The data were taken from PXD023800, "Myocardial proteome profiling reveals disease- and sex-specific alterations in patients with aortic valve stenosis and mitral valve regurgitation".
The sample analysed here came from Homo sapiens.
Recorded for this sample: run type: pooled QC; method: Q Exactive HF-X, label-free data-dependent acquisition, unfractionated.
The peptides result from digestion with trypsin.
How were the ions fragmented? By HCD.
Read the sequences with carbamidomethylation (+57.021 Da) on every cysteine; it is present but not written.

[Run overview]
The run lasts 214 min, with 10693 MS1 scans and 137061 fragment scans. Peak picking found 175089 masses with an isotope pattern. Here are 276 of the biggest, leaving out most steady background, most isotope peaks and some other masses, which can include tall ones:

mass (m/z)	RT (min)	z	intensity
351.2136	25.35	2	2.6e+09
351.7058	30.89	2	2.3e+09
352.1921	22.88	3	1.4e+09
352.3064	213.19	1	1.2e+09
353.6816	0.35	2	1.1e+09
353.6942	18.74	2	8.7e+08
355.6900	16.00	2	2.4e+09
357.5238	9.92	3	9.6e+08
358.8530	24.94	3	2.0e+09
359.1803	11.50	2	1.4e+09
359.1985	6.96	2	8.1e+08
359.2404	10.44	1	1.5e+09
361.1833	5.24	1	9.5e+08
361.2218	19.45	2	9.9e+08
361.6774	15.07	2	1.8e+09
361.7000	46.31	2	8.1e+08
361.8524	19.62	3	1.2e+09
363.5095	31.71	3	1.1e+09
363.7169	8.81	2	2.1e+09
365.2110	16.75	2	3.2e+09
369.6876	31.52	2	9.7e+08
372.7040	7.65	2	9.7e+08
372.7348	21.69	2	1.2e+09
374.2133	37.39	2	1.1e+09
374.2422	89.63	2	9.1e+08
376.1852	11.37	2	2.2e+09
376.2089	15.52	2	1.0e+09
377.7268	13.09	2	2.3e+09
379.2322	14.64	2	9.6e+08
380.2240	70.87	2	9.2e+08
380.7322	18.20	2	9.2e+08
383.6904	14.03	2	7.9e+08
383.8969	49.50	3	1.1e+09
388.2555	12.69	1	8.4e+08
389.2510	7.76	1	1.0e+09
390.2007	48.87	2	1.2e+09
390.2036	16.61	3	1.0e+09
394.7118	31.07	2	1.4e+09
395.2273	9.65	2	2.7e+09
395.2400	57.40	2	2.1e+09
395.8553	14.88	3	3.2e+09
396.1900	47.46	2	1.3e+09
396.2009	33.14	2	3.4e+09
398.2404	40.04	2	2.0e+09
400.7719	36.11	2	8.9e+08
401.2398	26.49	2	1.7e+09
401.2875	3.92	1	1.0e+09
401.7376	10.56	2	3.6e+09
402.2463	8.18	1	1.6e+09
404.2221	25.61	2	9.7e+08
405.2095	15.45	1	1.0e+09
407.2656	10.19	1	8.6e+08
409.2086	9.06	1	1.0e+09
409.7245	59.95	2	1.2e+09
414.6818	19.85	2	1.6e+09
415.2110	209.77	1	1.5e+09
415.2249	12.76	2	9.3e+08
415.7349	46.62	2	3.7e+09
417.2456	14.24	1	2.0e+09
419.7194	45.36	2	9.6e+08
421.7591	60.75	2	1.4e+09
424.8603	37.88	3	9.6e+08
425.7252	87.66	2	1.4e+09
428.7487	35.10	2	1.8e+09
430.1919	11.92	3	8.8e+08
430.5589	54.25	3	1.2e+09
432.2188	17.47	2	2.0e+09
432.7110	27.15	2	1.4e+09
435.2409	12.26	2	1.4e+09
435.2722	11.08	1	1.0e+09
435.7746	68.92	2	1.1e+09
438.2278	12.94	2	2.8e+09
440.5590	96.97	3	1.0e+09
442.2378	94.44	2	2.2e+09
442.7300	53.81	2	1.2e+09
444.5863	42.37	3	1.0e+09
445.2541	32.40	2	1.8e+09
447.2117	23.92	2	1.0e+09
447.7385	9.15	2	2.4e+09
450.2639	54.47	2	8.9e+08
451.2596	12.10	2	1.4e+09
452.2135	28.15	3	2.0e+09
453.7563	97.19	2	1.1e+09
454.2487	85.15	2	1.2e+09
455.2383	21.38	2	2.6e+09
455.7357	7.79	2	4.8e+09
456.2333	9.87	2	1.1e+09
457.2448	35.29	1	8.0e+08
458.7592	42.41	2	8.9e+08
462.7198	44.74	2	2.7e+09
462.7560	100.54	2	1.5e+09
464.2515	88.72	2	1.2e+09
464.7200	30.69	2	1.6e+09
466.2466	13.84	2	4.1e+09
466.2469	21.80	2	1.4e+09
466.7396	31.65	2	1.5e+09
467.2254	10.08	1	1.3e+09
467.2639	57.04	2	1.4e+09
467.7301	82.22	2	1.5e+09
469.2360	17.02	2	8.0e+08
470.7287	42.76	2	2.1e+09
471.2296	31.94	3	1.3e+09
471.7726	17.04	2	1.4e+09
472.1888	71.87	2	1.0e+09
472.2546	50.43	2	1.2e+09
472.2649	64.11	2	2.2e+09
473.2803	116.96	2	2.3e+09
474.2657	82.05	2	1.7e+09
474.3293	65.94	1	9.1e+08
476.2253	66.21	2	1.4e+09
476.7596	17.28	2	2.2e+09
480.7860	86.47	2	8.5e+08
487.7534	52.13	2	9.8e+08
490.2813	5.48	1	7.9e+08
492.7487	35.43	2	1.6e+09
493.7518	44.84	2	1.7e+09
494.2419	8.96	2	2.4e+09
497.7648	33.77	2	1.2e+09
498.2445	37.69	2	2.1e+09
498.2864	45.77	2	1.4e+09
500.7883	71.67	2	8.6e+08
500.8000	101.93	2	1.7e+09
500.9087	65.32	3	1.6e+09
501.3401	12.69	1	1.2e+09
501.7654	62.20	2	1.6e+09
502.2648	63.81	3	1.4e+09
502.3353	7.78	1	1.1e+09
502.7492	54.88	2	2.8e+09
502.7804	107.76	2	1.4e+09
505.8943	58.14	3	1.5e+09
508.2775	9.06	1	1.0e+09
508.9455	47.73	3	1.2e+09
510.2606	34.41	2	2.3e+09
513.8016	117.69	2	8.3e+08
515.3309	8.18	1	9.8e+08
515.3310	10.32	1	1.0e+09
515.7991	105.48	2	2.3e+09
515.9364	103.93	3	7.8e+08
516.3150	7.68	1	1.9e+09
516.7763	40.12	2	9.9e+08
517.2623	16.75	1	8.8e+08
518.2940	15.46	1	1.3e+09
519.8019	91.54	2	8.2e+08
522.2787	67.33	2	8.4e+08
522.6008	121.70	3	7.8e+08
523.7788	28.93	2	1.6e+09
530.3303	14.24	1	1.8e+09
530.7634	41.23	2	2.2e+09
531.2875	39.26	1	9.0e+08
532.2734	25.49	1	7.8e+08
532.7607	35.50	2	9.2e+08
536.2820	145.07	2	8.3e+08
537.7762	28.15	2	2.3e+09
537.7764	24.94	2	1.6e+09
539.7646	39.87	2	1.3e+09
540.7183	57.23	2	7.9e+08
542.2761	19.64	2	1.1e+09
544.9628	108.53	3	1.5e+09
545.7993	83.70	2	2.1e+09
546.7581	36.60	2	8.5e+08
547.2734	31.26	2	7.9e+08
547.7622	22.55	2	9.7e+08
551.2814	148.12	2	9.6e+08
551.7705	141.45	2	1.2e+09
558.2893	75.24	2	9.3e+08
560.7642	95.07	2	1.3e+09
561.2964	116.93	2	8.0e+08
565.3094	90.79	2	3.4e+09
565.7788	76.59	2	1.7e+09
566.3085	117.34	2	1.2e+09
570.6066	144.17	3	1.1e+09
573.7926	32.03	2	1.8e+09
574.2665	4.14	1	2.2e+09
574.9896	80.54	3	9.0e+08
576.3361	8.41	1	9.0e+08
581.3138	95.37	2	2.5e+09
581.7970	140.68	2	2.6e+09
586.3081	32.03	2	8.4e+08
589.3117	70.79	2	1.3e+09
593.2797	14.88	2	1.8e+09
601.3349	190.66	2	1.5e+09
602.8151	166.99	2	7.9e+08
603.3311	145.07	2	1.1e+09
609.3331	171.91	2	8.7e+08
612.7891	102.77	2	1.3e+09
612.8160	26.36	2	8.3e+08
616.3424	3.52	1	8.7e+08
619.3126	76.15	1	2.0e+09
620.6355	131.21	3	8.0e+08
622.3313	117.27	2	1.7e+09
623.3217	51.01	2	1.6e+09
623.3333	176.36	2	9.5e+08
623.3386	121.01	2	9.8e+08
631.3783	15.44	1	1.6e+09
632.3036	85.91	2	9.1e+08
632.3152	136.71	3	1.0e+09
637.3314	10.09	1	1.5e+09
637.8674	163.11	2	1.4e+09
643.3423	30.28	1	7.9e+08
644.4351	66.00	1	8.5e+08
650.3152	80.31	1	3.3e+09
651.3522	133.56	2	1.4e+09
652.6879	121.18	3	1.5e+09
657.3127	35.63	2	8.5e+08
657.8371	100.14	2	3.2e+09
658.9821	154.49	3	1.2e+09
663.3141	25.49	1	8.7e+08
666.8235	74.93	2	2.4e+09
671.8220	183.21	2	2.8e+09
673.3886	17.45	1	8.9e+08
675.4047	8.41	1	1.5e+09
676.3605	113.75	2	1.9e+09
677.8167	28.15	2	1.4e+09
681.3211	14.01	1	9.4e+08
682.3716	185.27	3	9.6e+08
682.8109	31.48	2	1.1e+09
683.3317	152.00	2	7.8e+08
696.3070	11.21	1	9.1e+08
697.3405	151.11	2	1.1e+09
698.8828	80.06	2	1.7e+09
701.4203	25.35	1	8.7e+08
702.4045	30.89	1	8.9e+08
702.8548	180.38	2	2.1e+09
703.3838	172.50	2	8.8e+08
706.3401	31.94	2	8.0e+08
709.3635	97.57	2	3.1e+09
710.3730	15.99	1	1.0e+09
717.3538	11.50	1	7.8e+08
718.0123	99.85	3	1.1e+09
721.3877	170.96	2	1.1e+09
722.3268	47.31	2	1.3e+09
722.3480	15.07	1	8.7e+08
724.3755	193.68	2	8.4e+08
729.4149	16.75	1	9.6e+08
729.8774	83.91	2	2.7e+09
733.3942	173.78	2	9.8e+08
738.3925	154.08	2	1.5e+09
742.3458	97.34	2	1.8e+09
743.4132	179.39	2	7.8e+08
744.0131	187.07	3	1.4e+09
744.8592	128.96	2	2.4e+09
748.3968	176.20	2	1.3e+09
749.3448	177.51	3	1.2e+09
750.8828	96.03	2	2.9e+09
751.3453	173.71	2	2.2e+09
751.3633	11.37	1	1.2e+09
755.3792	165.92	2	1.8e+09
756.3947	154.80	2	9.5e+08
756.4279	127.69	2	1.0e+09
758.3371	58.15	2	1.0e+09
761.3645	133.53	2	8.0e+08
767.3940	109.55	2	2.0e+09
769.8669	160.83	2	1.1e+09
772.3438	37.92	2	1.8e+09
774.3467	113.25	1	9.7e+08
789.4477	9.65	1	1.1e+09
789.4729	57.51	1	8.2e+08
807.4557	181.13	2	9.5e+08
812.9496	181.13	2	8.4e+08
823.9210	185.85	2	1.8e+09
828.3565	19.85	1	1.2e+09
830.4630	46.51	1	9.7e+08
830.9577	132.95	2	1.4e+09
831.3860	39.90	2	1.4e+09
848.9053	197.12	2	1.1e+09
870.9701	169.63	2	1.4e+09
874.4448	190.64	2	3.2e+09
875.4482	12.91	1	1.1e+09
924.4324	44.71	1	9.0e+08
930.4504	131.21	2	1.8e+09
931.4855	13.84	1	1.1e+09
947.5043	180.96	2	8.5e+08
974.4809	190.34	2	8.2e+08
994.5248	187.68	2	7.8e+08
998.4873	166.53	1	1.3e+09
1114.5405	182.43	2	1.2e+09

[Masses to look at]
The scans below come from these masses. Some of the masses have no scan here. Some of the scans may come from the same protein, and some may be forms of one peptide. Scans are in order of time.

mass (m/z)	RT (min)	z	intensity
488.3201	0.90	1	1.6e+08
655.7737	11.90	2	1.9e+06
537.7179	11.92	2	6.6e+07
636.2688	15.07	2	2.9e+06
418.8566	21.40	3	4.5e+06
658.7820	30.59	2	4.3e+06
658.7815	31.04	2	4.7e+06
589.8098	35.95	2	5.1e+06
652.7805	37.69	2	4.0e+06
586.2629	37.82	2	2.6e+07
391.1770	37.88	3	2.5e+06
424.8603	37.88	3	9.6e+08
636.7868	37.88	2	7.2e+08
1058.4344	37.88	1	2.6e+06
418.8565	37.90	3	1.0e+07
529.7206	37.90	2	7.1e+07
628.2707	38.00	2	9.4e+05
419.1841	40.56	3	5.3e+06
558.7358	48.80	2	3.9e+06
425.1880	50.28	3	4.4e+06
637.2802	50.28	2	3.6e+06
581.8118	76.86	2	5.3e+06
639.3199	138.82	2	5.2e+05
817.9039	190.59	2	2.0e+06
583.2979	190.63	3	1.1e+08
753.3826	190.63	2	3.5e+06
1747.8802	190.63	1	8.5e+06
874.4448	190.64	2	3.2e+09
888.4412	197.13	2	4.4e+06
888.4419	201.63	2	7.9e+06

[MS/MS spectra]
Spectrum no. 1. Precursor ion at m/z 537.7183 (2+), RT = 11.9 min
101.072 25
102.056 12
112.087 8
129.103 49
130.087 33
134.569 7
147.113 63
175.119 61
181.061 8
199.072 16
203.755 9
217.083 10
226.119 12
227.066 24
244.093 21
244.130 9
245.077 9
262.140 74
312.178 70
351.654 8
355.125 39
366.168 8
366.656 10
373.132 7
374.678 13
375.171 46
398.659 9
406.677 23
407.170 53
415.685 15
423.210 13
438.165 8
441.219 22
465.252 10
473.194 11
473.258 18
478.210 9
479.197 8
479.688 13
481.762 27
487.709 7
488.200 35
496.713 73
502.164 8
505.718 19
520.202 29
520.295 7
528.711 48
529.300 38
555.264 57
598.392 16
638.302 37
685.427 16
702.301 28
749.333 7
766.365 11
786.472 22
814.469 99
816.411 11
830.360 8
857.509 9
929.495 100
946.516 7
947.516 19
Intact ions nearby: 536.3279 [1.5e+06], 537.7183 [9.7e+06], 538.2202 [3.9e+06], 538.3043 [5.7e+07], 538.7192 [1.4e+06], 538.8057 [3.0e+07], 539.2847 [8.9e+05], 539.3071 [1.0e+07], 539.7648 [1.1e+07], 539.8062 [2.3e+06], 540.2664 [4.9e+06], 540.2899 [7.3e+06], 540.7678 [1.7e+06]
Putative peptide: EDQM(ox)NEHR (prob. 0.99)
Fragment ions: immonium Q 101.07; a1 102.06; immonium R-NH3 112.09; y1 175.12; a2 217.08; b2-H2O 227.07; b2 245.08; y2 312.18; y5(2+) 351.65; b3-H2O 355.13; b3 373.13; y6-H2O(2+) 406.68; y6-NH3(2+) 407.17; y6(2+) 415.69; y3-H2O 423.21; y3 441.22; y7(2+) 473.19; b4-H2O 502.16; precursor-CH4SO(2+) 505.72; precursor-H2O(2+) 528.71; y4 555.26; y5-CH4SO 638.30; y5 702.30; y6-CH4SO 766.37; y6 830.36

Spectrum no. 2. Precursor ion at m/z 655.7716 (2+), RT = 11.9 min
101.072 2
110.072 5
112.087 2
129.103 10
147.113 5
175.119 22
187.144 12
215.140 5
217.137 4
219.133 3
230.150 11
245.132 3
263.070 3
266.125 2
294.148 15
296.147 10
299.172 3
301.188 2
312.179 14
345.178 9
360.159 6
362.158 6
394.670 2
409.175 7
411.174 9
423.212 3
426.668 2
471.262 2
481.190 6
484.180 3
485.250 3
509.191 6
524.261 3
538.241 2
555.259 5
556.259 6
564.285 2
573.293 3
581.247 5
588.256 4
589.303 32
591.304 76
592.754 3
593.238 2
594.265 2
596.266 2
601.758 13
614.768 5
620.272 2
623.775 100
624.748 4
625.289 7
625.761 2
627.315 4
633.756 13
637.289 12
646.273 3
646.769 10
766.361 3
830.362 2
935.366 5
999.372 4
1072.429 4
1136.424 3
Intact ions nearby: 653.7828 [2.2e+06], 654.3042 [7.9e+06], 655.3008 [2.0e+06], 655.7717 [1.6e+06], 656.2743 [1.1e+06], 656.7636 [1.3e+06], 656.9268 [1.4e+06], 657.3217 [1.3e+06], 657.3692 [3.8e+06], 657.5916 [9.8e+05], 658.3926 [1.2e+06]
Against scan 1, the neutral mass is about 236.11 Da heavier. The two peak together, so the shorter may have broken off the longer in the ion source. Shared peaks include that scan's y1, y2, y4 and y6. Moved by the same mass: scan 1's b2 to 481.19 (b4 here).
Putative peptide: TLEDQM(ox)NEHR, carrying a sodium ion in place of a proton (+21.982 Da) at an undetermined site (prob. 0.90)
Fragment ions: immonium Q 101.07; immonium H 110.07; immonium R-NH3 112.09; y1 175.12; a2 187.14; b2 215.14; y2 312.18; y3-H2O 423.21; b4 481.19; y4-NH3 538.24; y4 555.26; precursor-CH4SO(2+) 623.78; precursor-H2O(2+) 646.77; y6-CH4SO 766.36; y6 830.36; b8 999.37; b9-CH4SO 1072.43; b9 1136.42

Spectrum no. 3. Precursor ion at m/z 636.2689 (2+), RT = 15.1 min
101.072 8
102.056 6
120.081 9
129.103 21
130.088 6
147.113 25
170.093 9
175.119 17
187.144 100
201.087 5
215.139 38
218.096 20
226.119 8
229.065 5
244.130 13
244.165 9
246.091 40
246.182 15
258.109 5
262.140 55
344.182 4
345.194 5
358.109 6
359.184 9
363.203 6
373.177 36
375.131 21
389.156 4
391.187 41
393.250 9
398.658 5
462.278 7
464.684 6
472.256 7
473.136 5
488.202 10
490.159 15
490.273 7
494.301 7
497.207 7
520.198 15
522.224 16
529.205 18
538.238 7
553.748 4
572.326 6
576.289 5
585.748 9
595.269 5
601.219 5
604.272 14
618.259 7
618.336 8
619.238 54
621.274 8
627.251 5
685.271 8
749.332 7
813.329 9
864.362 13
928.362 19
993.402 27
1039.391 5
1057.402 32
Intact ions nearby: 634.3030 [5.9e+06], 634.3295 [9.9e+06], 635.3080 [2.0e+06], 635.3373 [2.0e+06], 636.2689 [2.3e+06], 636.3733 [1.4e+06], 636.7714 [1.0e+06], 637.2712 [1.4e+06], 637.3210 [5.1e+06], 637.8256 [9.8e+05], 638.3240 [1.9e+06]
Putative peptide: TLEDQM(ox)N(-nh3)EHR (prob. 0.65)
Fragment ions: immonium Q 101.07; immonium E 102.06; y1 175.12; a2 187.14; b2 215.14; b3 344.18; y6-NH3(2+) 398.66; y7(2+) 464.68; y8-CH4SO(2+) 497.21; y8-H2O(2+) 520.20; y8(2+) 529.21; y4 538.24; y9-CH4SO(2+) 553.75; y9(2+) 585.75; precursor-CH4SO(2+) 604.27; y5-CH4SO 621.27; y5 685.27; y6-CH4SO 749.33; y6 813.33; y7-CH4SO 864.36; y7 928.36; y8-CH4SO 993.40; y8-H2O 1039.39; y8 1057.40

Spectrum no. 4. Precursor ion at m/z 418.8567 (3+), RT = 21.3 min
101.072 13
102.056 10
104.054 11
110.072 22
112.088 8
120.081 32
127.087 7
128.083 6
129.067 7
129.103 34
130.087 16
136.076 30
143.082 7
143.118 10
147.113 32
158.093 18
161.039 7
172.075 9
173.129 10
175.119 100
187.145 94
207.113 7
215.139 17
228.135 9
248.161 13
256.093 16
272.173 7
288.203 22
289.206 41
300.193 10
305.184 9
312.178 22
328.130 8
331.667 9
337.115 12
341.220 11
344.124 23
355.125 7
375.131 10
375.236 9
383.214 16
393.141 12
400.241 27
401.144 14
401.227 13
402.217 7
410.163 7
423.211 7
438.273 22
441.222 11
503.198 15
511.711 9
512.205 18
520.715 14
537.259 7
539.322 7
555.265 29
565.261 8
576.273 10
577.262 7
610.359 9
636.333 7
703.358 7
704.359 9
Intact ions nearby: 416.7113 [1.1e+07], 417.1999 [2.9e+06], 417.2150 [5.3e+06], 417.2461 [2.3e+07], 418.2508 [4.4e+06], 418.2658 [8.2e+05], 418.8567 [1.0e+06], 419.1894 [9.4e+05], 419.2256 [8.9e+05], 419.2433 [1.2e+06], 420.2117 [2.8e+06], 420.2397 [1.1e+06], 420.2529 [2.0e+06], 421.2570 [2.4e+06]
Against scan 2, this peptide measures about 55.98 Da lighter. The peaks in common include that scan's b2, y1, y2 and y4.
Putative peptide: TLED(-h2o)QMNEHR (prob. 0.60); or TLE(-h2o)DQMNEHR (prob. 0.25)
Fragment ions, assuming the first: immonium Q 101.07; immonium E 102.06; immonium M 104.05; immonium H 110.07; immonium R-NH3 112.09; y1-NH3 158.09; y1 175.12; a2 187.15; b2 215.14; y2 312.18; internal ED(-h2o)Q-H2O 337.12; internal ED(-h2o)Q 355.13; internal MNE 375.13; y3-H2O 423.21; y3 441.22; y8-H2O(2+) 511.71; y8-NH3(2+) 512.21; y8(2+) 520.72; y4-H2O 537.26; y4 555.27; y9(2+) 577.26

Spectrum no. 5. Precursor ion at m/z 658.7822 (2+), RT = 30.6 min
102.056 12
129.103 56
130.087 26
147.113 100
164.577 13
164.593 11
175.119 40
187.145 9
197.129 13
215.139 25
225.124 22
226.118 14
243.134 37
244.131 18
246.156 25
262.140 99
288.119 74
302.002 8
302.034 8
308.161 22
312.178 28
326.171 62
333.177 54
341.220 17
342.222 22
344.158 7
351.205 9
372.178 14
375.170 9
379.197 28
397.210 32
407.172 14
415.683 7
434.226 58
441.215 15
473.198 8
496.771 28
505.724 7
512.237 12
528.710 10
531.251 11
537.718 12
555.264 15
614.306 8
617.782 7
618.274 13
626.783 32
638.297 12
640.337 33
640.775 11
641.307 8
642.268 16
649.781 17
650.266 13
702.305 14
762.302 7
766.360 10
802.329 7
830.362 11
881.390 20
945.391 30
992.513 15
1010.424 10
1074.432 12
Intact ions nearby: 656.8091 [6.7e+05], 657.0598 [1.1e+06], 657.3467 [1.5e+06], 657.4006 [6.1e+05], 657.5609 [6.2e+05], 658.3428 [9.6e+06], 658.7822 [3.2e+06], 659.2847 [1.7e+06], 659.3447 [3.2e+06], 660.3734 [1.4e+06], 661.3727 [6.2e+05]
Compared with scan 2, this peptide measures about 6.02 Da heavier. Recurring here: that scan's y1, y2, y4 and y6.
Putative peptide: (fo)-TLEDQM(ox)NEHR (prob. 0.70); or T(fo)LEDQM(ox)NEHR (prob. 0.15)
Fragment ions, assuming the first: a1 102.06; y1 175.12; a2 215.14; b2-H2O 225.12; b2 243.13; y2 312.18; b3 372.18; y6-NH3(2+) 407.17; y6(2+) 415.68; y7(2+) 473.20; y8-H2O(2+) 528.71; y8(2+) 537.72; y4 555.26; precursor-CH4SO(2+) 626.78; precursor-H2O(2+) 649.78; precursor-NH3(2+) 650.27; y5 702.31; b6 762.30; y6-CH4SO 766.36; y6 830.36; y7-CH4SO 881.39; y7 945.39; y8 1074.43

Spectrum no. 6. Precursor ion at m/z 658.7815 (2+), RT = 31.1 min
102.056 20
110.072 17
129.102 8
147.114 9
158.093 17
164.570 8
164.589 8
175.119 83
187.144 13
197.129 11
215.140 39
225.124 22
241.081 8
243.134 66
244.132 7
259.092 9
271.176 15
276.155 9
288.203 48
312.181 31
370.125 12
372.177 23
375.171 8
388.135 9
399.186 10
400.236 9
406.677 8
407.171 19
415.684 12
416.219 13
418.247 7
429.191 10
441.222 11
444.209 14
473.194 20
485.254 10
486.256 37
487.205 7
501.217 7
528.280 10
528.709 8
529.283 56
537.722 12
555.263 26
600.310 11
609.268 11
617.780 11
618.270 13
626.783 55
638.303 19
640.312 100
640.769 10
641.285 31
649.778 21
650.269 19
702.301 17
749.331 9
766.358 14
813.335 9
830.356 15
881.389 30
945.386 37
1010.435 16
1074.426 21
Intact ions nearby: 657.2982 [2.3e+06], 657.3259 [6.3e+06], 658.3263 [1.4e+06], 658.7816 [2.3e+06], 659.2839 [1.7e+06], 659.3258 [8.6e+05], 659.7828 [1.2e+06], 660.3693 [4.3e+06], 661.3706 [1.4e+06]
Compared with scan 2, this peptide measures about 6.02 Da heavier. Recurring here: scan 2's y1, y2, y4 and y6. Moved by the same mass: that scan's b4 to 487.21.
Putative peptide: (fo)-TLEDQM(ox)NEHR (prob. 0.75); or T(fo)LEDQM(ox)NEHR (prob. 0.10)
Fragment ions, assuming the first: a1 102.06; immonium H 110.07; y1-NH3 158.09; y1 175.12; a2 215.14; b2-H2O 225.12; b2 243.13; y2 312.18; b3 372.18; y6-H2O(2+) 406.68; y6-NH3(2+) 407.17; y6(2+) 415.68; y3 441.22; y7(2+) 473.19; b4 487.21; y8-H2O(2+) 528.71; y8(2+) 537.72; y4 555.26; precursor-CH4SO(2+) 626.78; y5-CH4SO 638.30; precursor-H2O(2+) 649.78; precursor-NH3(2+) 650.27; y5 702.30; y6-CH4SO 766.36; y6-NH3 813.34; y6 830.36; y7-CH4SO 881.39; y7 945.39; y8-CH4SO 1010.44; y8 1074.43

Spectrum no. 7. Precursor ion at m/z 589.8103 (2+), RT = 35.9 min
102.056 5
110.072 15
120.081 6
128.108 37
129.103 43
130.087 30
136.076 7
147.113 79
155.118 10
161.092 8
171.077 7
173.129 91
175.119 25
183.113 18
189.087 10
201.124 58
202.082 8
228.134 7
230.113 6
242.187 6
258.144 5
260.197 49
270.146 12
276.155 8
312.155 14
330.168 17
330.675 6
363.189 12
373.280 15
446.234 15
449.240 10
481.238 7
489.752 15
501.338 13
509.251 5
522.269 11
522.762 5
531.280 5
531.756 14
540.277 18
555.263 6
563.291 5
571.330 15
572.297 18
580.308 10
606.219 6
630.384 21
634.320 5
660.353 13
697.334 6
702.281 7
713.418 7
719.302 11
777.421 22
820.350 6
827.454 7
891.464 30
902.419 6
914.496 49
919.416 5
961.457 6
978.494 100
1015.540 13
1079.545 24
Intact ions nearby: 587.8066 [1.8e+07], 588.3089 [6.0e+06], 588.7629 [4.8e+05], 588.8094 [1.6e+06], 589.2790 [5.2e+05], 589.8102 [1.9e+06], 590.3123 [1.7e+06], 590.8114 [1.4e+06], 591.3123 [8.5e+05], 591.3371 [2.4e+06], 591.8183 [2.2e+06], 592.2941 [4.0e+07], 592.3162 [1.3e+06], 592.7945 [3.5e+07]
Putative peptide: VTSNM(ox)EQIIK (prob. 0.99)
Fragment ions: immonium E 102.06; y1-H2O 129.10; y1-NH3 130.09; y1 147.11; internal TS-CO 161.09; internal TS-H2O 171.08; a2 173.13; b2-H2O 183.11; internal TS 189.09; b2 201.12; internal SN 202.08; y2-H2O 242.19; y2 260.20; b3-H2O 270.15; y3 373.28; y7(2+) 446.23; y8-NH3(2+) 481.24; y8(2+) 489.75; y4 501.34; y9-NH3(2+) 531.76; y9(2+) 540.28; y5 630.38; y6-CH4SO 713.42; y6 777.42; y7 891.46; y8-CH4SO 914.50; b8 919.42; y8-NH3 961.46; y8 978.49; y9-CH4SO 1015.54; y9 1079.55

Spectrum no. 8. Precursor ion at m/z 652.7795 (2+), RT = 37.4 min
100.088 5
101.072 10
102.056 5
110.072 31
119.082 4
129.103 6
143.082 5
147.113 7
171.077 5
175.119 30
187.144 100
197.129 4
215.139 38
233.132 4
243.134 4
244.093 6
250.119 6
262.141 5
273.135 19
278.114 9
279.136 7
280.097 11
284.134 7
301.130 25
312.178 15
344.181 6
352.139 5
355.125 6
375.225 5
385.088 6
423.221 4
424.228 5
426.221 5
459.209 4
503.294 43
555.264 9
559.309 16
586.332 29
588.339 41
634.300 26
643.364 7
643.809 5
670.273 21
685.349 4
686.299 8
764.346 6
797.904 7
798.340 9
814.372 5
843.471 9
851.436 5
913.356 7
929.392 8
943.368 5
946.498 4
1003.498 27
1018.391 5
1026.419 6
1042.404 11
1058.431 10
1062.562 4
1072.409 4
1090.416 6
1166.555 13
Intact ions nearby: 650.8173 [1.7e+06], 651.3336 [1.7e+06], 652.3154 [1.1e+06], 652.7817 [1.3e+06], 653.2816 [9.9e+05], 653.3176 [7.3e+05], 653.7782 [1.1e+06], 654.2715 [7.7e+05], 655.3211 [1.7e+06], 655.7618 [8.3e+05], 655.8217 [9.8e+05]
Against scan 2, this peptide measures about 5.98 Da lighter. Shared peaks include that scan's b2, y1, y2 and y4.
Putative peptide: TLEDQM(diox)NEHR (prob. 0.70)
Fragment ions: immonium Q 101.07; immonium E 102.06; immonium H 110.07; y1 175.12; a2 187.14; b2-H2O 197.13; b2 215.14; y2 312.18; b3 344.18; b4 459.21; y4 555.26; y7-H2O 943.37; y8-H2O 1072.41; y8 1090.42

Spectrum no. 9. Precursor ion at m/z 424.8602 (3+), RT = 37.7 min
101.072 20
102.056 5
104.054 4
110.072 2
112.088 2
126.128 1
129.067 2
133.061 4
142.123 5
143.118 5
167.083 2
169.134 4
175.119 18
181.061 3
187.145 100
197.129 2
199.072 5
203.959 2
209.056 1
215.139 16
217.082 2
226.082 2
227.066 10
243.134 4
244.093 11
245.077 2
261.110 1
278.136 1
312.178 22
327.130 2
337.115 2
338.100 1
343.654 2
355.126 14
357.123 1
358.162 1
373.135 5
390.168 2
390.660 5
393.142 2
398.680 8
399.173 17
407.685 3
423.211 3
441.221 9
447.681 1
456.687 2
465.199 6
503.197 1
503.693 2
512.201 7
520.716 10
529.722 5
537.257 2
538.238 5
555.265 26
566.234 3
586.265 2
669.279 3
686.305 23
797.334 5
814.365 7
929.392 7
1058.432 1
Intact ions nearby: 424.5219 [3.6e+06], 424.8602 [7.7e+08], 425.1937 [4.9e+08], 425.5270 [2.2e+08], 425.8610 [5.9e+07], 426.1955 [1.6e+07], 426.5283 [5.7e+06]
Against scan 2, this peptide measures about 37.97 Da lighter. The peaks in common include that scan's b2, y1, y2 and y4.
Putative peptide: TLEDQMNEHR (prob. 0.99)
Fragment ions: immonium Q 101.07; immonium E 102.06; immonium M 104.05; immonium H 110.07; immonium R-NH3 112.09; y1 175.12; a2 187.15; b2-H2O 197.13; b2 215.14; internal ED-CO 217.08; internal ED-H2O 227.07; internal LE 243.13; internal DQ 244.09; internal ED 245.08; y4(2+) 278.14; y2 312.18; y5(2+) 343.65; internal EDQ-H2O 355.13; internal LED 358.16; internal EDQ 373.14; y6-H2O(2+) 398.68; y6-NH3(2+) 399.17; y6(2+) 407.69; y3-H2O 423.21; y3 441.22; y7-NH3(2+) 456.69; y7(2+) 465.20; y8-H2O(2+) 520.72; y8(2+) 529.72; y4-H2O 537.26; y4-NH3 538.24; y4 555.27; y9(2+) 586.27; y5-NH3 669.28; y5 686.31; y6-NH3 797.33; y6 814.37; y7 929.39; y8 1058.43

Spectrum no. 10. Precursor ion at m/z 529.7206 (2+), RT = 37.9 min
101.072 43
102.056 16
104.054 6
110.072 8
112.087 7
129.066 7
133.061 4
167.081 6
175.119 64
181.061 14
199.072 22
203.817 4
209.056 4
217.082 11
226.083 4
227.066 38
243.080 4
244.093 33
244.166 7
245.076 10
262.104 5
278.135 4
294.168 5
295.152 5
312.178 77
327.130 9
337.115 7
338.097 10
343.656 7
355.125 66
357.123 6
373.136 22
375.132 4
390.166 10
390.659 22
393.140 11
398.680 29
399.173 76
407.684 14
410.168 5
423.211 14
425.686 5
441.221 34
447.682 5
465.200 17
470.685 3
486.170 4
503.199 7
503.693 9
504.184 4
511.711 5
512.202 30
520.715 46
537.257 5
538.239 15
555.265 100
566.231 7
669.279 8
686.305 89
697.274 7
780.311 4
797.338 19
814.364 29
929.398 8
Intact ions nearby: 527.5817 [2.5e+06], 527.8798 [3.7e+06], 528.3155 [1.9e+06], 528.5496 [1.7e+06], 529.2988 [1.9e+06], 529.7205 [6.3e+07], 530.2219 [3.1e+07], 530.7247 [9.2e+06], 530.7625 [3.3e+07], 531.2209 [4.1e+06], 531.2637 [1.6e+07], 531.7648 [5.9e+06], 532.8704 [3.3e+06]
Compared with scan 1, the neutral mass is about 16.00 Da lighter. Shared peaks include that scan's b2, b3, y1, y2, y3 and y4. Moved by the same mass, divided by the ion's charge: that scan's y5 to 686.31, y5(2+) to 343.66, y6 to 814.36, y6(2+) to 407.68, y7(2+) to 465.20.
Putative peptide: EDQMNEHR (prob. 0.99)
Fragment ions: immonium Q 101.07; a1 102.06; immonium M 104.05; immonium H 110.07; immonium R-NH3 112.09; y1 175.12; a2 217.08; b2-H2O 227.07; internal DQ 244.09; b2 245.08; y4(2+) 278.14; y2-H2O 294.17; y2-NH3 295.15; y2 312.18; y5(2+) 343.66; b3-H2O 355.13; b3 373.14; internal DQM 375.13; y6-H2O(2+) 398.68; y6-NH3(2+) 399.17; y6(2+) 407.68; y3-H2O 423.21; y3 441.22; y7(2+) 465.20; b4-H2O 486.17; precursor-H2O(2+) 520.72; y4-H2O 537.26; y4-NH3 538.24; y4 555.27; y5-NH3 669.28; y5 686.31; y6-NH3 797.34; y6 814.36; y7 929.40

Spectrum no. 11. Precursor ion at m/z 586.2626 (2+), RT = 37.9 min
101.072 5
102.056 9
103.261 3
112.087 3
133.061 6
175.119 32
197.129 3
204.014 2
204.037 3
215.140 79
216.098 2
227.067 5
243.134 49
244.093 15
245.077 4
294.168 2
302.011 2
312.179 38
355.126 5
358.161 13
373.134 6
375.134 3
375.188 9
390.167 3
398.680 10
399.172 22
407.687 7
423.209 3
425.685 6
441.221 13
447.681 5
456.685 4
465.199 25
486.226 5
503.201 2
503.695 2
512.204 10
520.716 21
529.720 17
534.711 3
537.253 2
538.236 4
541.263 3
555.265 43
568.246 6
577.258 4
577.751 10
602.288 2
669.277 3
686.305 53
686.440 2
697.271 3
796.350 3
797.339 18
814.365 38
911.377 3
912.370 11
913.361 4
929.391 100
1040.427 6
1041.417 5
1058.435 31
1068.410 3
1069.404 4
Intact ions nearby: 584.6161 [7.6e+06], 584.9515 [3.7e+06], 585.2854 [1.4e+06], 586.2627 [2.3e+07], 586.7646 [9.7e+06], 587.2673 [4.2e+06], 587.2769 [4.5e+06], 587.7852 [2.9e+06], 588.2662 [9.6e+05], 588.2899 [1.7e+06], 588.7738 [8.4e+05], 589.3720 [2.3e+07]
Compared with scan 9, this peptide measures about 101.05 Da lighter. The peaks in common include scan 9's y4, y5, y6, y6(2+), y7, y7(2+), y8 and y8(2+).
Putative peptide: LEDQMNEHR (prob. 0.99)
Fragment ions: immonium Q 101.07; immonium E 102.06; immonium R-NH3 112.09; y1 175.12; a2 215.14; internal DQ-CO 216.10; internal ED-H2O 227.07; b2 243.13; internal DQ 244.09; internal ED 245.08; y2-H2O 294.17; y2 312.18; internal EDQ-H2O 355.13; b3 358.16; internal EDQ 373.13; internal DQM 375.13; y6-H2O(2+) 398.68; y6-NH3(2+) 399.17; y6(2+) 407.69; y3-H2O 423.21; y3 441.22; y7-NH3(2+) 456.69; y7(2+) 465.20; b4 486.23; y8-H2O(2+) 520.72; y8(2+) 529.72; y4-H2O 537.25; y4-NH3 538.24; y4 555.27; precursor-H2O(2+) 577.26; precursor-NH3(2+) 577.75; y5-NH3 669.28; y5 686.31; y6-H2O 796.35; y6-NH3 797.34; y6 814.37; y7-H2O 911.38; y7-NH3 912.37; y7 929.39; y8-H2O 1040.43; y8-NH3 1041.42; y8 1058.44

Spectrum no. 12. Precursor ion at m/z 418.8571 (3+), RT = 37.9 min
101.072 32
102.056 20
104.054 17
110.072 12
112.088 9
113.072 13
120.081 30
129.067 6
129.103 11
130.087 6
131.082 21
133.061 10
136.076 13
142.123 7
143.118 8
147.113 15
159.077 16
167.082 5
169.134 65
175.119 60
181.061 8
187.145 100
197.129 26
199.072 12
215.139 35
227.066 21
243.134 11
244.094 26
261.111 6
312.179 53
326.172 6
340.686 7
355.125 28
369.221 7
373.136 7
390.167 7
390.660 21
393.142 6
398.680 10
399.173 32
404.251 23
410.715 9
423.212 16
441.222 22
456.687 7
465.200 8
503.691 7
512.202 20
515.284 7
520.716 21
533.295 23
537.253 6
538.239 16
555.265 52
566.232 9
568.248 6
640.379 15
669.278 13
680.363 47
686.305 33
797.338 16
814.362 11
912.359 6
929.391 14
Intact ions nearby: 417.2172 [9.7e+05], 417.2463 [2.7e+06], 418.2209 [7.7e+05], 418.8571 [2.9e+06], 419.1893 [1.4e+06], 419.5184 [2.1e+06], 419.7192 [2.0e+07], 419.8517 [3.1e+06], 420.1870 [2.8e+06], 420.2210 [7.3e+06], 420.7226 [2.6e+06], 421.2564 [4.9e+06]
Compared with scan 9, the neutral mass is about 18.01 Da lighter. Recurring here: scan 9's y1, y2, y3, y4, y5, y6, y7 and y7(2+). Shifted by that mass, divided by the ion's charge: scan 9's y8(2+) to 520.72.
Putative peptide: TLE(-h2o)DQMNEHR (prob. 0.85)
Fragment ions: immonium Q 101.07; immonium E 102.06; immonium M 104.05; immonium H 110.07; immonium R-NH3 112.09; y1 175.12; a2 187.15; b2-H2O 197.13; internal E(-h2o)D-CO 199.07; b2 215.14; internal E(-h2o)D 227.07; internal DQ 244.09; y2 312.18; b3 326.17; internal E(-h2o)DQ 355.13; y6-H2O(2+) 398.68; y6-NH3(2+) 399.17; y3-H2O 423.21; y3 441.22; y7-NH3(2+) 456.69; y7(2+) 465.20; y8-NH3(2+) 512.20; y8(2+) 520.72; y4-H2O 537.25; y4-NH3 538.24; y4 555.27; y9-H2O(2+) 568.25; y5-NH3 669.28; y5 686.31; y6-NH3 797.34; y6 814.36; y7-NH3 912.36; y7 929.39

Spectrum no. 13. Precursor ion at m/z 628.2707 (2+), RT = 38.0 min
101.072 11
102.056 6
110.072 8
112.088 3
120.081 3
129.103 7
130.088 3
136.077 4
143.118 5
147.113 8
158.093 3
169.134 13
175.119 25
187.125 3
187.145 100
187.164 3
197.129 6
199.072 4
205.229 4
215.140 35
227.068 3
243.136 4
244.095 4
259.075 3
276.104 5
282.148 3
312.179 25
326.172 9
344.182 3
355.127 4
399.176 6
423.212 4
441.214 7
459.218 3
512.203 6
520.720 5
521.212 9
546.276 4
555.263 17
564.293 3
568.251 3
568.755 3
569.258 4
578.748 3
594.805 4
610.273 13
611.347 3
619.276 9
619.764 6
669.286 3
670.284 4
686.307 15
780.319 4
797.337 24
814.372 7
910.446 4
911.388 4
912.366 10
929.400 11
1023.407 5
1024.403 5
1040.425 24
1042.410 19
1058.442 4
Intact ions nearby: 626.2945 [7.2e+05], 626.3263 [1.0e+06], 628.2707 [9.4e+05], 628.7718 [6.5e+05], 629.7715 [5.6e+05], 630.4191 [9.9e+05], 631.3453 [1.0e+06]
Against scan 9, the neutral mass is about 17.03 Da lighter. Shared peaks include that scan's b2, y1, y2, y4 and y5. Moved by the same mass, divided by the ion's charge: scan 9's y6 to 797.34, y6(2+) to 399.18, y7 to 912.37, y8(2+) to 521.21.
Putative peptide: TLEDQ(-nh3)MNEHR (prob. 0.75)
Fragment ions: immonium E 102.06; immonium H 110.07; immonium R-NH3 112.09; y1-NH3 158.09; y1 175.12; a2 187.15; b2-H2O 197.13; internal DQ(-nh3)-CO 199.07; b2 215.14; internal DQ(-nh3) 227.07; internal LE 243.14; internal NE 244.10; y2 312.18; b3-H2O 326.17; b3 344.18; y6(2+) 399.18; y3-H2O 423.21; y8-H2O(2+) 512.20; y8(2+) 521.21; y4 555.26; precursor-NH3(2+) 619.76; y5-NH3 669.29; y5 686.31; y6-NH3 780.32; y6 797.34; y7 912.37; y8-H2O 1023.41; y8-H2O 13C 1024.40

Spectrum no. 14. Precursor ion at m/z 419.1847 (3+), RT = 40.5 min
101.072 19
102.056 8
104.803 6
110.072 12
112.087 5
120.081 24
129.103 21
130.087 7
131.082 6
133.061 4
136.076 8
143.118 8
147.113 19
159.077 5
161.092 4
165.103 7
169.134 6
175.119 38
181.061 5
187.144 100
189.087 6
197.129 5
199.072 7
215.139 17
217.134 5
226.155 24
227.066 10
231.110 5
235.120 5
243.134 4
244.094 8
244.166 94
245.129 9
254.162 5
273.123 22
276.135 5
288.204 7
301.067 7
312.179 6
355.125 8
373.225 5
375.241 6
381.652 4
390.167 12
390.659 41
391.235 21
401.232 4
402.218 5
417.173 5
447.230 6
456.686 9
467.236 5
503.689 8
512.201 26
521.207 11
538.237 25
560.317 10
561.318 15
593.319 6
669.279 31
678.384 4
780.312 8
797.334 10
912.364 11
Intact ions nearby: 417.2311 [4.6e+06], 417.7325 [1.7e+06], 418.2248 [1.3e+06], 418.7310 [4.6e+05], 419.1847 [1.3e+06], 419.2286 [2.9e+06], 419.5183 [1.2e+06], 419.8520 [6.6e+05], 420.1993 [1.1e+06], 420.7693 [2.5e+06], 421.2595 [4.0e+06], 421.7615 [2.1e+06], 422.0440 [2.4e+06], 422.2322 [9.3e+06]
Relative to scan 9, the neutral mass is about 17.03 Da lighter. The peaks in common include that scan's b2, y1 and y2. Shifted by that mass, divided by the ion's charge: scan 9's y4 to 538.24, y5 to 669.28, y6 to 797.33, y7 to 912.36, y7(2+) to 456.69.
Putative peptide: TLEDQMN(-nh3)EHR (prob. 0.70)
Fragment ions: immonium Q 101.07; immonium E 102.06; immonium H 110.07; immonium R-NH3 112.09; y1 175.12; a2 187.14; b2-H2O 197.13; internal N(-nh3)E-CO 199.07; b2 215.14; internal N(-nh3)E 227.07; internal LE 243.13; internal DQ 244.09; y2 312.18; y6-H2O(2+) 390.17; y6-NH3(2+) 390.66; y7(2+) 456.69; y8-H2O(2+) 512.20; y8(2+) 521.21; y4 538.24; y5 669.28; y6-NH3 780.31; y6 797.33; y7 912.36

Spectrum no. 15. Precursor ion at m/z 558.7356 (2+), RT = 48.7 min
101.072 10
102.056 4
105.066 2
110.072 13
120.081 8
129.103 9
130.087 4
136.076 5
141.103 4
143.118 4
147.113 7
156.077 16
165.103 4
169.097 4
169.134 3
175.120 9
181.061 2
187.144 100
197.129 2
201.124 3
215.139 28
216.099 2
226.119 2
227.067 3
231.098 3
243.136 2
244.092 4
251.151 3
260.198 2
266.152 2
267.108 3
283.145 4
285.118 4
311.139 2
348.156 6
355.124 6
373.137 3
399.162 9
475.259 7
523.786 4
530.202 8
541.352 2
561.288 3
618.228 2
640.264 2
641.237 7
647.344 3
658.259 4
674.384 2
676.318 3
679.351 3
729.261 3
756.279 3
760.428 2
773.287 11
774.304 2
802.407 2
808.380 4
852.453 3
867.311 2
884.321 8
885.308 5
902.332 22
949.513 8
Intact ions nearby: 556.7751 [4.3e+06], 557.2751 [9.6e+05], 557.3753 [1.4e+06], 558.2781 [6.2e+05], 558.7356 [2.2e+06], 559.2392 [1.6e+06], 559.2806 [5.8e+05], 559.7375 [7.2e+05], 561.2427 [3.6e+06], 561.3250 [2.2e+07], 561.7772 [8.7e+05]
Relative to scan 9, the neutral mass is about 156.10 Da lighter. The peaks in common include that scan's b2. Shifted by that mass: scan 9's y2 to 156.08 (y1 here), y3 to 285.12 (y2 here), y4 to 399.16 (y3 here), y5 to 530.20 (y4 here), y6 to 658.26 (y5 here).
Putative peptide: TLEDQMNEH (prob. 0.99)
Fragment ions: immonium Q 101.07; immonium E 102.06; immonium H 110.07; y1 156.08; a2 187.14; b2-H2O 197.13; b2 215.14; internal DQ-CO 216.10; internal LE 243.14; internal DQ 244.09; y2-H2O 267.11; y2 285.12; internal EDQ-H2O 355.12; internal EDQ 373.14; y3 399.16; y4 530.20; y5-NH3 641.24; y5 658.26; y6 773.29; y7-H2O 884.32; y7-NH3 885.31; y7 902.33

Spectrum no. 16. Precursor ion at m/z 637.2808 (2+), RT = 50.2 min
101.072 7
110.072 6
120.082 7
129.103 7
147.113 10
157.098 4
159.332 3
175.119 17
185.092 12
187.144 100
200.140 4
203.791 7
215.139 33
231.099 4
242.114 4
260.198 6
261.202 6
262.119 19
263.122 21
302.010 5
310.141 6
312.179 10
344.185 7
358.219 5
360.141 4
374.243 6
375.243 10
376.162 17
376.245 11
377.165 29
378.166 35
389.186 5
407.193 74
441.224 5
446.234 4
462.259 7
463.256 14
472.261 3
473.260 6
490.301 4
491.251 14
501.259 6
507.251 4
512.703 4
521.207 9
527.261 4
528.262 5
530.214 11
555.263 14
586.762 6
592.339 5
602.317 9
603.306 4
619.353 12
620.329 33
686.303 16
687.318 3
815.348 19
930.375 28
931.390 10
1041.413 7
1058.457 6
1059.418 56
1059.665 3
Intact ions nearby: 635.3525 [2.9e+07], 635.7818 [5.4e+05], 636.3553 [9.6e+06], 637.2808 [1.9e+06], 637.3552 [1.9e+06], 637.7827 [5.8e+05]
Against scan 9, the neutral mass is about 0.99 Da heavier. Shared peaks include scan 9's b2, y1, y2, y3, y4 and y5. Shifted by that mass, divided by the ion's charge: scan 9's y6 to 815.35, y7 to 930.38, y8 to 1059.42, y8(2+) to 530.21, y9(2+) to 586.76.
Putative peptide: TLEDQ(deam)MNEHR (prob. 0.99)
Fragment ions: immonium H 110.07; y1 175.12; a2 187.14; b2 215.14; y2 312.18; b3 344.19; y3 441.22; y8-H2O(2+) 521.21; y8(2+) 530.21; y4 555.26; y9(2+) 586.76; y5 686.30; y6 815.35; y7 930.38; y8-H2O 1041.41; y8 1059.42

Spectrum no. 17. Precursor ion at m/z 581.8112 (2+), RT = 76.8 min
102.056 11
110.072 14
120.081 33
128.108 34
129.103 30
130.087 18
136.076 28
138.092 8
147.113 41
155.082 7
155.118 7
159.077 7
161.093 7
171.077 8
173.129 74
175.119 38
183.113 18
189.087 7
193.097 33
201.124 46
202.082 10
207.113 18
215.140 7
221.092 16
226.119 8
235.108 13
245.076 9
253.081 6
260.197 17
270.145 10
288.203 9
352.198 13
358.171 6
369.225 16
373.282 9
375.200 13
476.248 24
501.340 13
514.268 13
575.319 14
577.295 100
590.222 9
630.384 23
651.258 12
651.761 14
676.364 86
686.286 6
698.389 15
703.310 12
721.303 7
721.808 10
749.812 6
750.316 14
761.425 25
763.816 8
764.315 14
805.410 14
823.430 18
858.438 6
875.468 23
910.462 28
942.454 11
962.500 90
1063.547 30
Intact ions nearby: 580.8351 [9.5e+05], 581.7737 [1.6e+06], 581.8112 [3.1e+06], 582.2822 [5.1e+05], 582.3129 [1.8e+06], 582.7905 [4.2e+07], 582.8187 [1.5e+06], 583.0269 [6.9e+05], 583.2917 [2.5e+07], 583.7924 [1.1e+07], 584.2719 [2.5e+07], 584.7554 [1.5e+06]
Compared with scan 7, the neutral mass is about 16.00 Da lighter. Recurring here: scan 7's b2, y1, y2, y3, y4 and y5. Shifted by that mass: that scan's y6 to 761.43, y7 to 875.47, y8 to 962.50, y9 to 1063.55.
Putative peptide: VTSNMEQIIK (prob. 0.99)
Fragment ions: immonium E 102.06; y1-H2O 129.10; y1-NH3 130.09; y1 147.11; a2 173.13; b2-H2O 183.11; b2 201.12; y2 260.20; b3-H2O 270.15; y3 373.28; y4 501.34; y5 630.38; y6 761.43; y7-NH3 858.44; y7 875.47; y8 962.50; y9 1063.55

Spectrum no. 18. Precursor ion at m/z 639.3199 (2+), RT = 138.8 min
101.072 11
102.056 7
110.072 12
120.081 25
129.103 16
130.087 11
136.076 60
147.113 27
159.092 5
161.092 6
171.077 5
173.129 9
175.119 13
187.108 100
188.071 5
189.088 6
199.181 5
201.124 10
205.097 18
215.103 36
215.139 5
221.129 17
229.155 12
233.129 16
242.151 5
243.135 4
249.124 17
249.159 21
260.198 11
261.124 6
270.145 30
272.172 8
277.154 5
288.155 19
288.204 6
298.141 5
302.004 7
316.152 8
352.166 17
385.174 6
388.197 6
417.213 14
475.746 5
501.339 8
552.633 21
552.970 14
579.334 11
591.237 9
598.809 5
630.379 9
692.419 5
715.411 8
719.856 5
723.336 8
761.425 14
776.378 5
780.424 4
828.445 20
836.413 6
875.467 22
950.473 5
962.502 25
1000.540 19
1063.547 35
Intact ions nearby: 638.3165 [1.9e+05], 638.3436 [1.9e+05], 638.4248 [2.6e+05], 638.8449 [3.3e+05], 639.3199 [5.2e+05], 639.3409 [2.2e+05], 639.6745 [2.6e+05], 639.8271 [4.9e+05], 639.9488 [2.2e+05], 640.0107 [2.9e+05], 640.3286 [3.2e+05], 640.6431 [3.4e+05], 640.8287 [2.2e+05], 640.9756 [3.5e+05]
Compared with scan 17, this peptide measures about 115.02 Da heavier. The peaks in common include scan 17's y1, y2, y4, y5, y6, y7, y8 and y9.
Putative peptide: DVTSNMEQIIK (prob. 0.90)
Fragment ions: immonium Q 101.07; immonium E 102.06; y1-H2O 129.10; y1-NH3 130.09; y1 147.11; a2 187.11; b2 215.10; y2 260.20; a3 288.16; b3-H2O 298.14; b3 316.15; b4-H2O 385.17; y4 501.34; y5 630.38; y6 761.43; y7 875.47; y8 962.50; y9 1063.55

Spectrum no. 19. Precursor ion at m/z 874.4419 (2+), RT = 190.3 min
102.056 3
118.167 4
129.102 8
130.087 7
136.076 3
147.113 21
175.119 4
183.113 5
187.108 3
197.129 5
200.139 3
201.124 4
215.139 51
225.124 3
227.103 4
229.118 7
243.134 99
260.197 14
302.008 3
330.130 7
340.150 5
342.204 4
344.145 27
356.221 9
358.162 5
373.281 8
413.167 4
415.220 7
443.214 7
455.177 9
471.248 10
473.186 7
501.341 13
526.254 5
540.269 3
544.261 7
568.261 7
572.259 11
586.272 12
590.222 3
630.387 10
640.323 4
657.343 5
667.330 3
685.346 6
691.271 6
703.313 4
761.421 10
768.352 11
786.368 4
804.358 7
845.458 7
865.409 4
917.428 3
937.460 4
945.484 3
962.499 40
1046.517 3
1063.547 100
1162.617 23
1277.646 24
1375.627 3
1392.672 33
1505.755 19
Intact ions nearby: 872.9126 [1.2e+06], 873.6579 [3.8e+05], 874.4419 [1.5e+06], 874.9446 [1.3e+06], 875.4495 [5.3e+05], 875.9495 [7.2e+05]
Relative to scan 18, this peptide measures about 470.24 Da heavier. Shared peaks include that scan's y1, y2, y4, y5, y6, y8 and y9. Shifted by that mass: scan 18's b2 to 685.35 (b6 here).
Putative peptide: LELDDVTSNMEQIIK (prob. 0.99)
Fragment ions: immonium E 102.06; y1-H2O 129.10; y1-NH3 130.09; y1 147.11; internal VT-H2O 183.11; internal VT 201.12; a2 215.14; b2-H2O 225.12; internal LD 229.12; b2 243.13; y2 260.20; internal DDV 330.13; internal ELD-H2O 340.15; internal LDD 344.15; b3 356.22; internal ELD 358.16; y3 373.28; internal LDDV 443.21; b4 471.25; internal ELDD 473.19; y4 501.34; b5-H2O 568.26; b5 586.27; y5 630.39; a6 657.34; b6-H2O 667.33; b6 685.35; y6 761.42; y8 962.50; y9-NH3 1046.52; y9 1063.55; y10 1162.62; y11 1277.65; y12 1392.67; y13 1505.76

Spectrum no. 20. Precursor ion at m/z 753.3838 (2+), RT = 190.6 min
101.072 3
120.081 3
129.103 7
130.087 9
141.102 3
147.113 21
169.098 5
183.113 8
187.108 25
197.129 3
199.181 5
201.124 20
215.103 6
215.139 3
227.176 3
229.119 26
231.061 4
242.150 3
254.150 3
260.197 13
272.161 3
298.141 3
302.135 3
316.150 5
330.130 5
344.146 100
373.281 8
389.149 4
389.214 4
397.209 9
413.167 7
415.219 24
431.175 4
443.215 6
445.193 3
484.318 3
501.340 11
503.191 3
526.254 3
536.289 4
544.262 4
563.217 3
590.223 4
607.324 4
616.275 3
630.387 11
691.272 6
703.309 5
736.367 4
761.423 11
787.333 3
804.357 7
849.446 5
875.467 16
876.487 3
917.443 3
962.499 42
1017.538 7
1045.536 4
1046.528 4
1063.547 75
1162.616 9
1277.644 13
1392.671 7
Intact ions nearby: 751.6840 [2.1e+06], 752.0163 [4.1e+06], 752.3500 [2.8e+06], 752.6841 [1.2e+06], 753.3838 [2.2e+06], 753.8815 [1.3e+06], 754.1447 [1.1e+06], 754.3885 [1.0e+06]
Against scan 18, this peptide measures about 228.13 Da heavier. The peaks in common include scan 18's y1, y2, y4, y5, y6, y7, y8 and y9.
Putative peptide: LDDVTSNMEQIIK (prob. 0.99)
Fragment ions: immonium Q 101.07; y1-H2O 129.10; y1-NH3 130.09; y1 147.11; internal DV-CO 187.11; internal II-CO 199.18; a2 201.12; internal DV 215.10; internal II 227.18; b2 229.12; internal DD 231.06; internal QI 242.15; y2 260.20; a3 316.15; internal DDV 330.13; b3 344.15; y3 373.28; internal MEQ 389.15; a4 415.22; internal DDVT 431.18; b4 443.22; y4-NH3 484.32; y4 501.34; internal NMEQ 503.19; b5-H2O 526.25; b5 544.26; y5 630.39; y6 761.42; y7 875.47; y8 962.50; y9-H2O 1045.54; y9-NH3 1046.53; y9 1063.55; y10 1162.62; y11 1277.64; y12 1392.67

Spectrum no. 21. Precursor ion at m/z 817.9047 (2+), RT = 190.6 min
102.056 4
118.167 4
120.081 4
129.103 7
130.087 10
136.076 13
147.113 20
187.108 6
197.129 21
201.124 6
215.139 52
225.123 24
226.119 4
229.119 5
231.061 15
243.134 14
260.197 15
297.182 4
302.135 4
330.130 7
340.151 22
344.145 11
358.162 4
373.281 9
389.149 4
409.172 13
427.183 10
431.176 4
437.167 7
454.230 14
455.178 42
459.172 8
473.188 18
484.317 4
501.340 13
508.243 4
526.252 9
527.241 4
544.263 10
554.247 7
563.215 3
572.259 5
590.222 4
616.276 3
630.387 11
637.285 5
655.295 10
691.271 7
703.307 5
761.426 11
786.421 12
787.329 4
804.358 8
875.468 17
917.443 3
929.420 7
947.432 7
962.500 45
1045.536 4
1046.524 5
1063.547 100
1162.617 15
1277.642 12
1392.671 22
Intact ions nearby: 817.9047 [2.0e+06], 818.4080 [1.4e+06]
Against scan 19, the neutral mass is about 113.07 Da lighter. Shared peaks include that scan's y4, y5, y6, y8, y9, y10, y11 and y12. Moved by the same mass: scan 19's b5 to 473.19 (b4 here), b6 to 572.26 (b5 here).
Putative peptide: ELDDVTSNMEQIIK (prob. 0.99)
Fragment ions: a1 102.06; y1-H2O 129.10; y1-NH3 130.09; y1 147.11; internal VT 201.12; a2 215.14; b2-H2O 225.12; internal LD 229.12; internal DD 231.06; b2 243.13; y2 260.20; internal DDV 330.13; b3-H2O 340.15; internal LDD 344.15; b3 358.16; y3 373.28; internal MEQ 389.15; internal DDVT 431.18; b4-H2O 455.18; b4 473.19; y4-NH3 484.32; y4 501.34; a5 544.26; b5-H2O 554.25; b5 572.26; y5 630.39; b6-H2O 655.30; y6 761.43; y7 875.47; y8 962.50; y9-H2O 1045.54; y9-NH3 1046.52; y9 1063.55; y10 1162.62; y11 1277.64; y12 1392.67

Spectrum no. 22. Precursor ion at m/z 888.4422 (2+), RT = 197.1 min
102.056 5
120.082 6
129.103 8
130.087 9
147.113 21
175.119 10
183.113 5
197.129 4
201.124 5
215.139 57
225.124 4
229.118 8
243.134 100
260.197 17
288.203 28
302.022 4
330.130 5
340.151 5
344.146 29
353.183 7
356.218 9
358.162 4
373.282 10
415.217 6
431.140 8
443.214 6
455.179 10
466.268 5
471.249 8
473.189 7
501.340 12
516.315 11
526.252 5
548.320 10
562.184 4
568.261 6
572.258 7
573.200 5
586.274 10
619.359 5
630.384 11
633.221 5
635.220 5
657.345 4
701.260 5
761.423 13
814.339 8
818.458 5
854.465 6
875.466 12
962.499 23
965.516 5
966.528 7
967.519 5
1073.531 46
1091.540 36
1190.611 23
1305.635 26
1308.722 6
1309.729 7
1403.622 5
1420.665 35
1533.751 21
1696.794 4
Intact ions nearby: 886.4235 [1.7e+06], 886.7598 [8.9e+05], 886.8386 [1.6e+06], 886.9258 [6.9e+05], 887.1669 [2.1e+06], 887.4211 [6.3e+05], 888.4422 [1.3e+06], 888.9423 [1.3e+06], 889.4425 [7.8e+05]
Compared with scan 19, this peptide measures about 28.00 Da heavier. Shared peaks include that scan's b5, y1, y2, y3, y4, y5, y6 and y8. Shifted by that mass: scan 19's y9 to 1091.54, y10 to 1190.61, y11 to 1305.64, y12 to 1420.67, y13 to 1533.75.
Putative peptide: LELDDVT(fo)SNMEQIIK (prob. 0.90)
Fragment ions: immonium E 102.06; y1-H2O 129.10; y1-NH3 130.09; y1 147.11; internal LD-CO 201.12; a2 215.14; b2-H2O 225.12; internal LD 229.12; b2 243.13; y2 260.20; internal DDV 330.13; internal ELD-H2O 340.15; internal LDD 344.15; b3 356.22; internal ELD 358.16; y3 373.28; internal LDDV 443.21; b4 471.25; internal ELDD 473.19; y4 501.34; b5-H2O 568.26; b5 586.27; y5 630.38; y6 761.42; y7 875.47; y8 962.50; y9-H2O 1073.53; y9 1091.54; y10 1190.61; y11 1305.64; y12 1420.67; y13 1533.75

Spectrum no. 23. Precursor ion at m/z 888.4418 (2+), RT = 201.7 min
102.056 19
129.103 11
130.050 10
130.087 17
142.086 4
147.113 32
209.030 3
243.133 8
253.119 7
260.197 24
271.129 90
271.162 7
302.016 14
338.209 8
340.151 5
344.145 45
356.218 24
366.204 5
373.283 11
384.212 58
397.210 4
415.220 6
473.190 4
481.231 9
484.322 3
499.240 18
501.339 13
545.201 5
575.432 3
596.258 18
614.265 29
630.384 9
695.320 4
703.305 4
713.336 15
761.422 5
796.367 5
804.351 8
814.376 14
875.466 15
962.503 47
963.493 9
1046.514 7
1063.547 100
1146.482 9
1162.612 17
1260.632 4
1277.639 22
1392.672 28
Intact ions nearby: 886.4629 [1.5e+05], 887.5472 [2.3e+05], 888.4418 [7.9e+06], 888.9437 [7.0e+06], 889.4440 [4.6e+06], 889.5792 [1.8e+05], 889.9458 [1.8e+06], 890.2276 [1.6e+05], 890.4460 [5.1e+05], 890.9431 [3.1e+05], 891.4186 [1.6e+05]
Same precursor as scan 22, but 5 min later. A modification may sit on another residue here, which would move the fragments between the two sites. Recurring here: scan 22's y1, y2, y3, y4, y5, y6, y7 and y8.
Putative peptide: (fo)-LELDDVTSNMEQIIK (prob. 0.85)
Fragment ions: immonium E 102.06; y1-H2O 129.10; y1-NH3 130.09; b1 142.09; y1 147.11; a2 243.13; b2-H2O 253.12; y2 260.20; b2 271.13; internal LDD 344.15; a3 356.22; b3-H2O 366.20; y3 373.28; b3 384.21; internal ELDD 473.19; b4-H2O 481.23; b4 499.24; y4 501.34; b5-H2O 596.26; b5 614.27; y5 630.38; b6-H2O 695.32; b6 713.34; y6 761.42; b7-H2O 796.37; b7 814.38; y7 875.47; y8 962.50; y9-NH3 1046.51; y9 1063.55; y10 1162.61; y11 1277.64; y12 1392.67

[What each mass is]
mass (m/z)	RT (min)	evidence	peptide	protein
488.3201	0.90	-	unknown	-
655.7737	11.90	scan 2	TLEDQM(ox)NEHR, carrying a sodium ion in place of a proton (+21.982 Da) at an undetermined site	MYH7
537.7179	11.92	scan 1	EDQM(ox)NEHR	MYH7
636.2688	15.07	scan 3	TLEDQM(ox)N(-nh3)EHR (uncertain)	MYH7, if the peptide is right
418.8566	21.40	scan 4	TLED(-h2o)QMNEHR (site uncertain)	MYH7
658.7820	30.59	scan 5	(fo)-TLEDQM(ox)NEHR (site uncertain)	MYH7
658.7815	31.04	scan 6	(fo)-TLEDQM(ox)NEHR (site uncertain)	MYH7
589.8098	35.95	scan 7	VTSNM(ox)EQIIK	MYH7 (or a close relative)
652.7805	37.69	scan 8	TLEDQM(diox)NEHR (uncertain)	MYH7, if the peptide is right
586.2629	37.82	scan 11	LEDQMNEHR	MYH7
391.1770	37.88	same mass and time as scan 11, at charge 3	LEDQMNEHR	MYH7
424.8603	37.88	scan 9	TLEDQMNEHR	MYH7
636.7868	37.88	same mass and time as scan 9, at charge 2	TLEDQMNEHR	MYH7
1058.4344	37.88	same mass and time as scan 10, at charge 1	EDQMNEHR	MYH7
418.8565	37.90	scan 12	TLE(-h2o)DQMNEHR	MYH7
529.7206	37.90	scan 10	EDQMNEHR	MYH7
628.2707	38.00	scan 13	TLEDQ(-nh3)MNEHR (uncertain)	MYH7, if the peptide is right
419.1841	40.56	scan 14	TLEDQMN(-nh3)EHR (uncertain)	MYH7, if the peptide is right
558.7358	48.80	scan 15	TLEDQMNEH	MYH7
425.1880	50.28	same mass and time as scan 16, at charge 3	TLEDQ(deam)MNEHR	MYH7
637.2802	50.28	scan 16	TLEDQ(deam)MNEHR	MYH7
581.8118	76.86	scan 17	VTSNMEQIIK	MYH7 (or a close relative)
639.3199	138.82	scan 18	DVTSNMEQIIK	MYH7 (or a close relative)
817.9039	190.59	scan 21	ELDDVTSNMEQIIK	MYH7 (or a close relative)
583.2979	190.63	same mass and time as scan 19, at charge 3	LELDDVTSNMEQIIK	MYH7 (or a close relative)
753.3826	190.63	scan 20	LDDVTSNMEQIIK	MYH7 (or a close relative)
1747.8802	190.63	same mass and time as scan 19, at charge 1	LELDDVTSNMEQIIK	MYH7 (or a close relative)
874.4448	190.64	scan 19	LELDDVTSNMEQIIK	MYH7 (or a close relative)
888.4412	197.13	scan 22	LELDDVT(fo)SNMEQIIK	MYH7 (or a close relative)
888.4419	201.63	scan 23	(fo)-LELDDVTSNMEQIIK	MYH7 (or a close relative)

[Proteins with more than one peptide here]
- Scans 1, 2, 4, 5, 6, 7, 9, 10, 11, 12, 15, 16, 17, 18, 19, 20, 21, 22 and 23: 9 peptides of Myosin-7 (MYH7, P12883). These scans cover residues 1226-1240 and 1251-1260 of its 1935 residues. 5 of the peptides could also come from a close relative. Scans 3, 8, 13 and 14 may belong here too.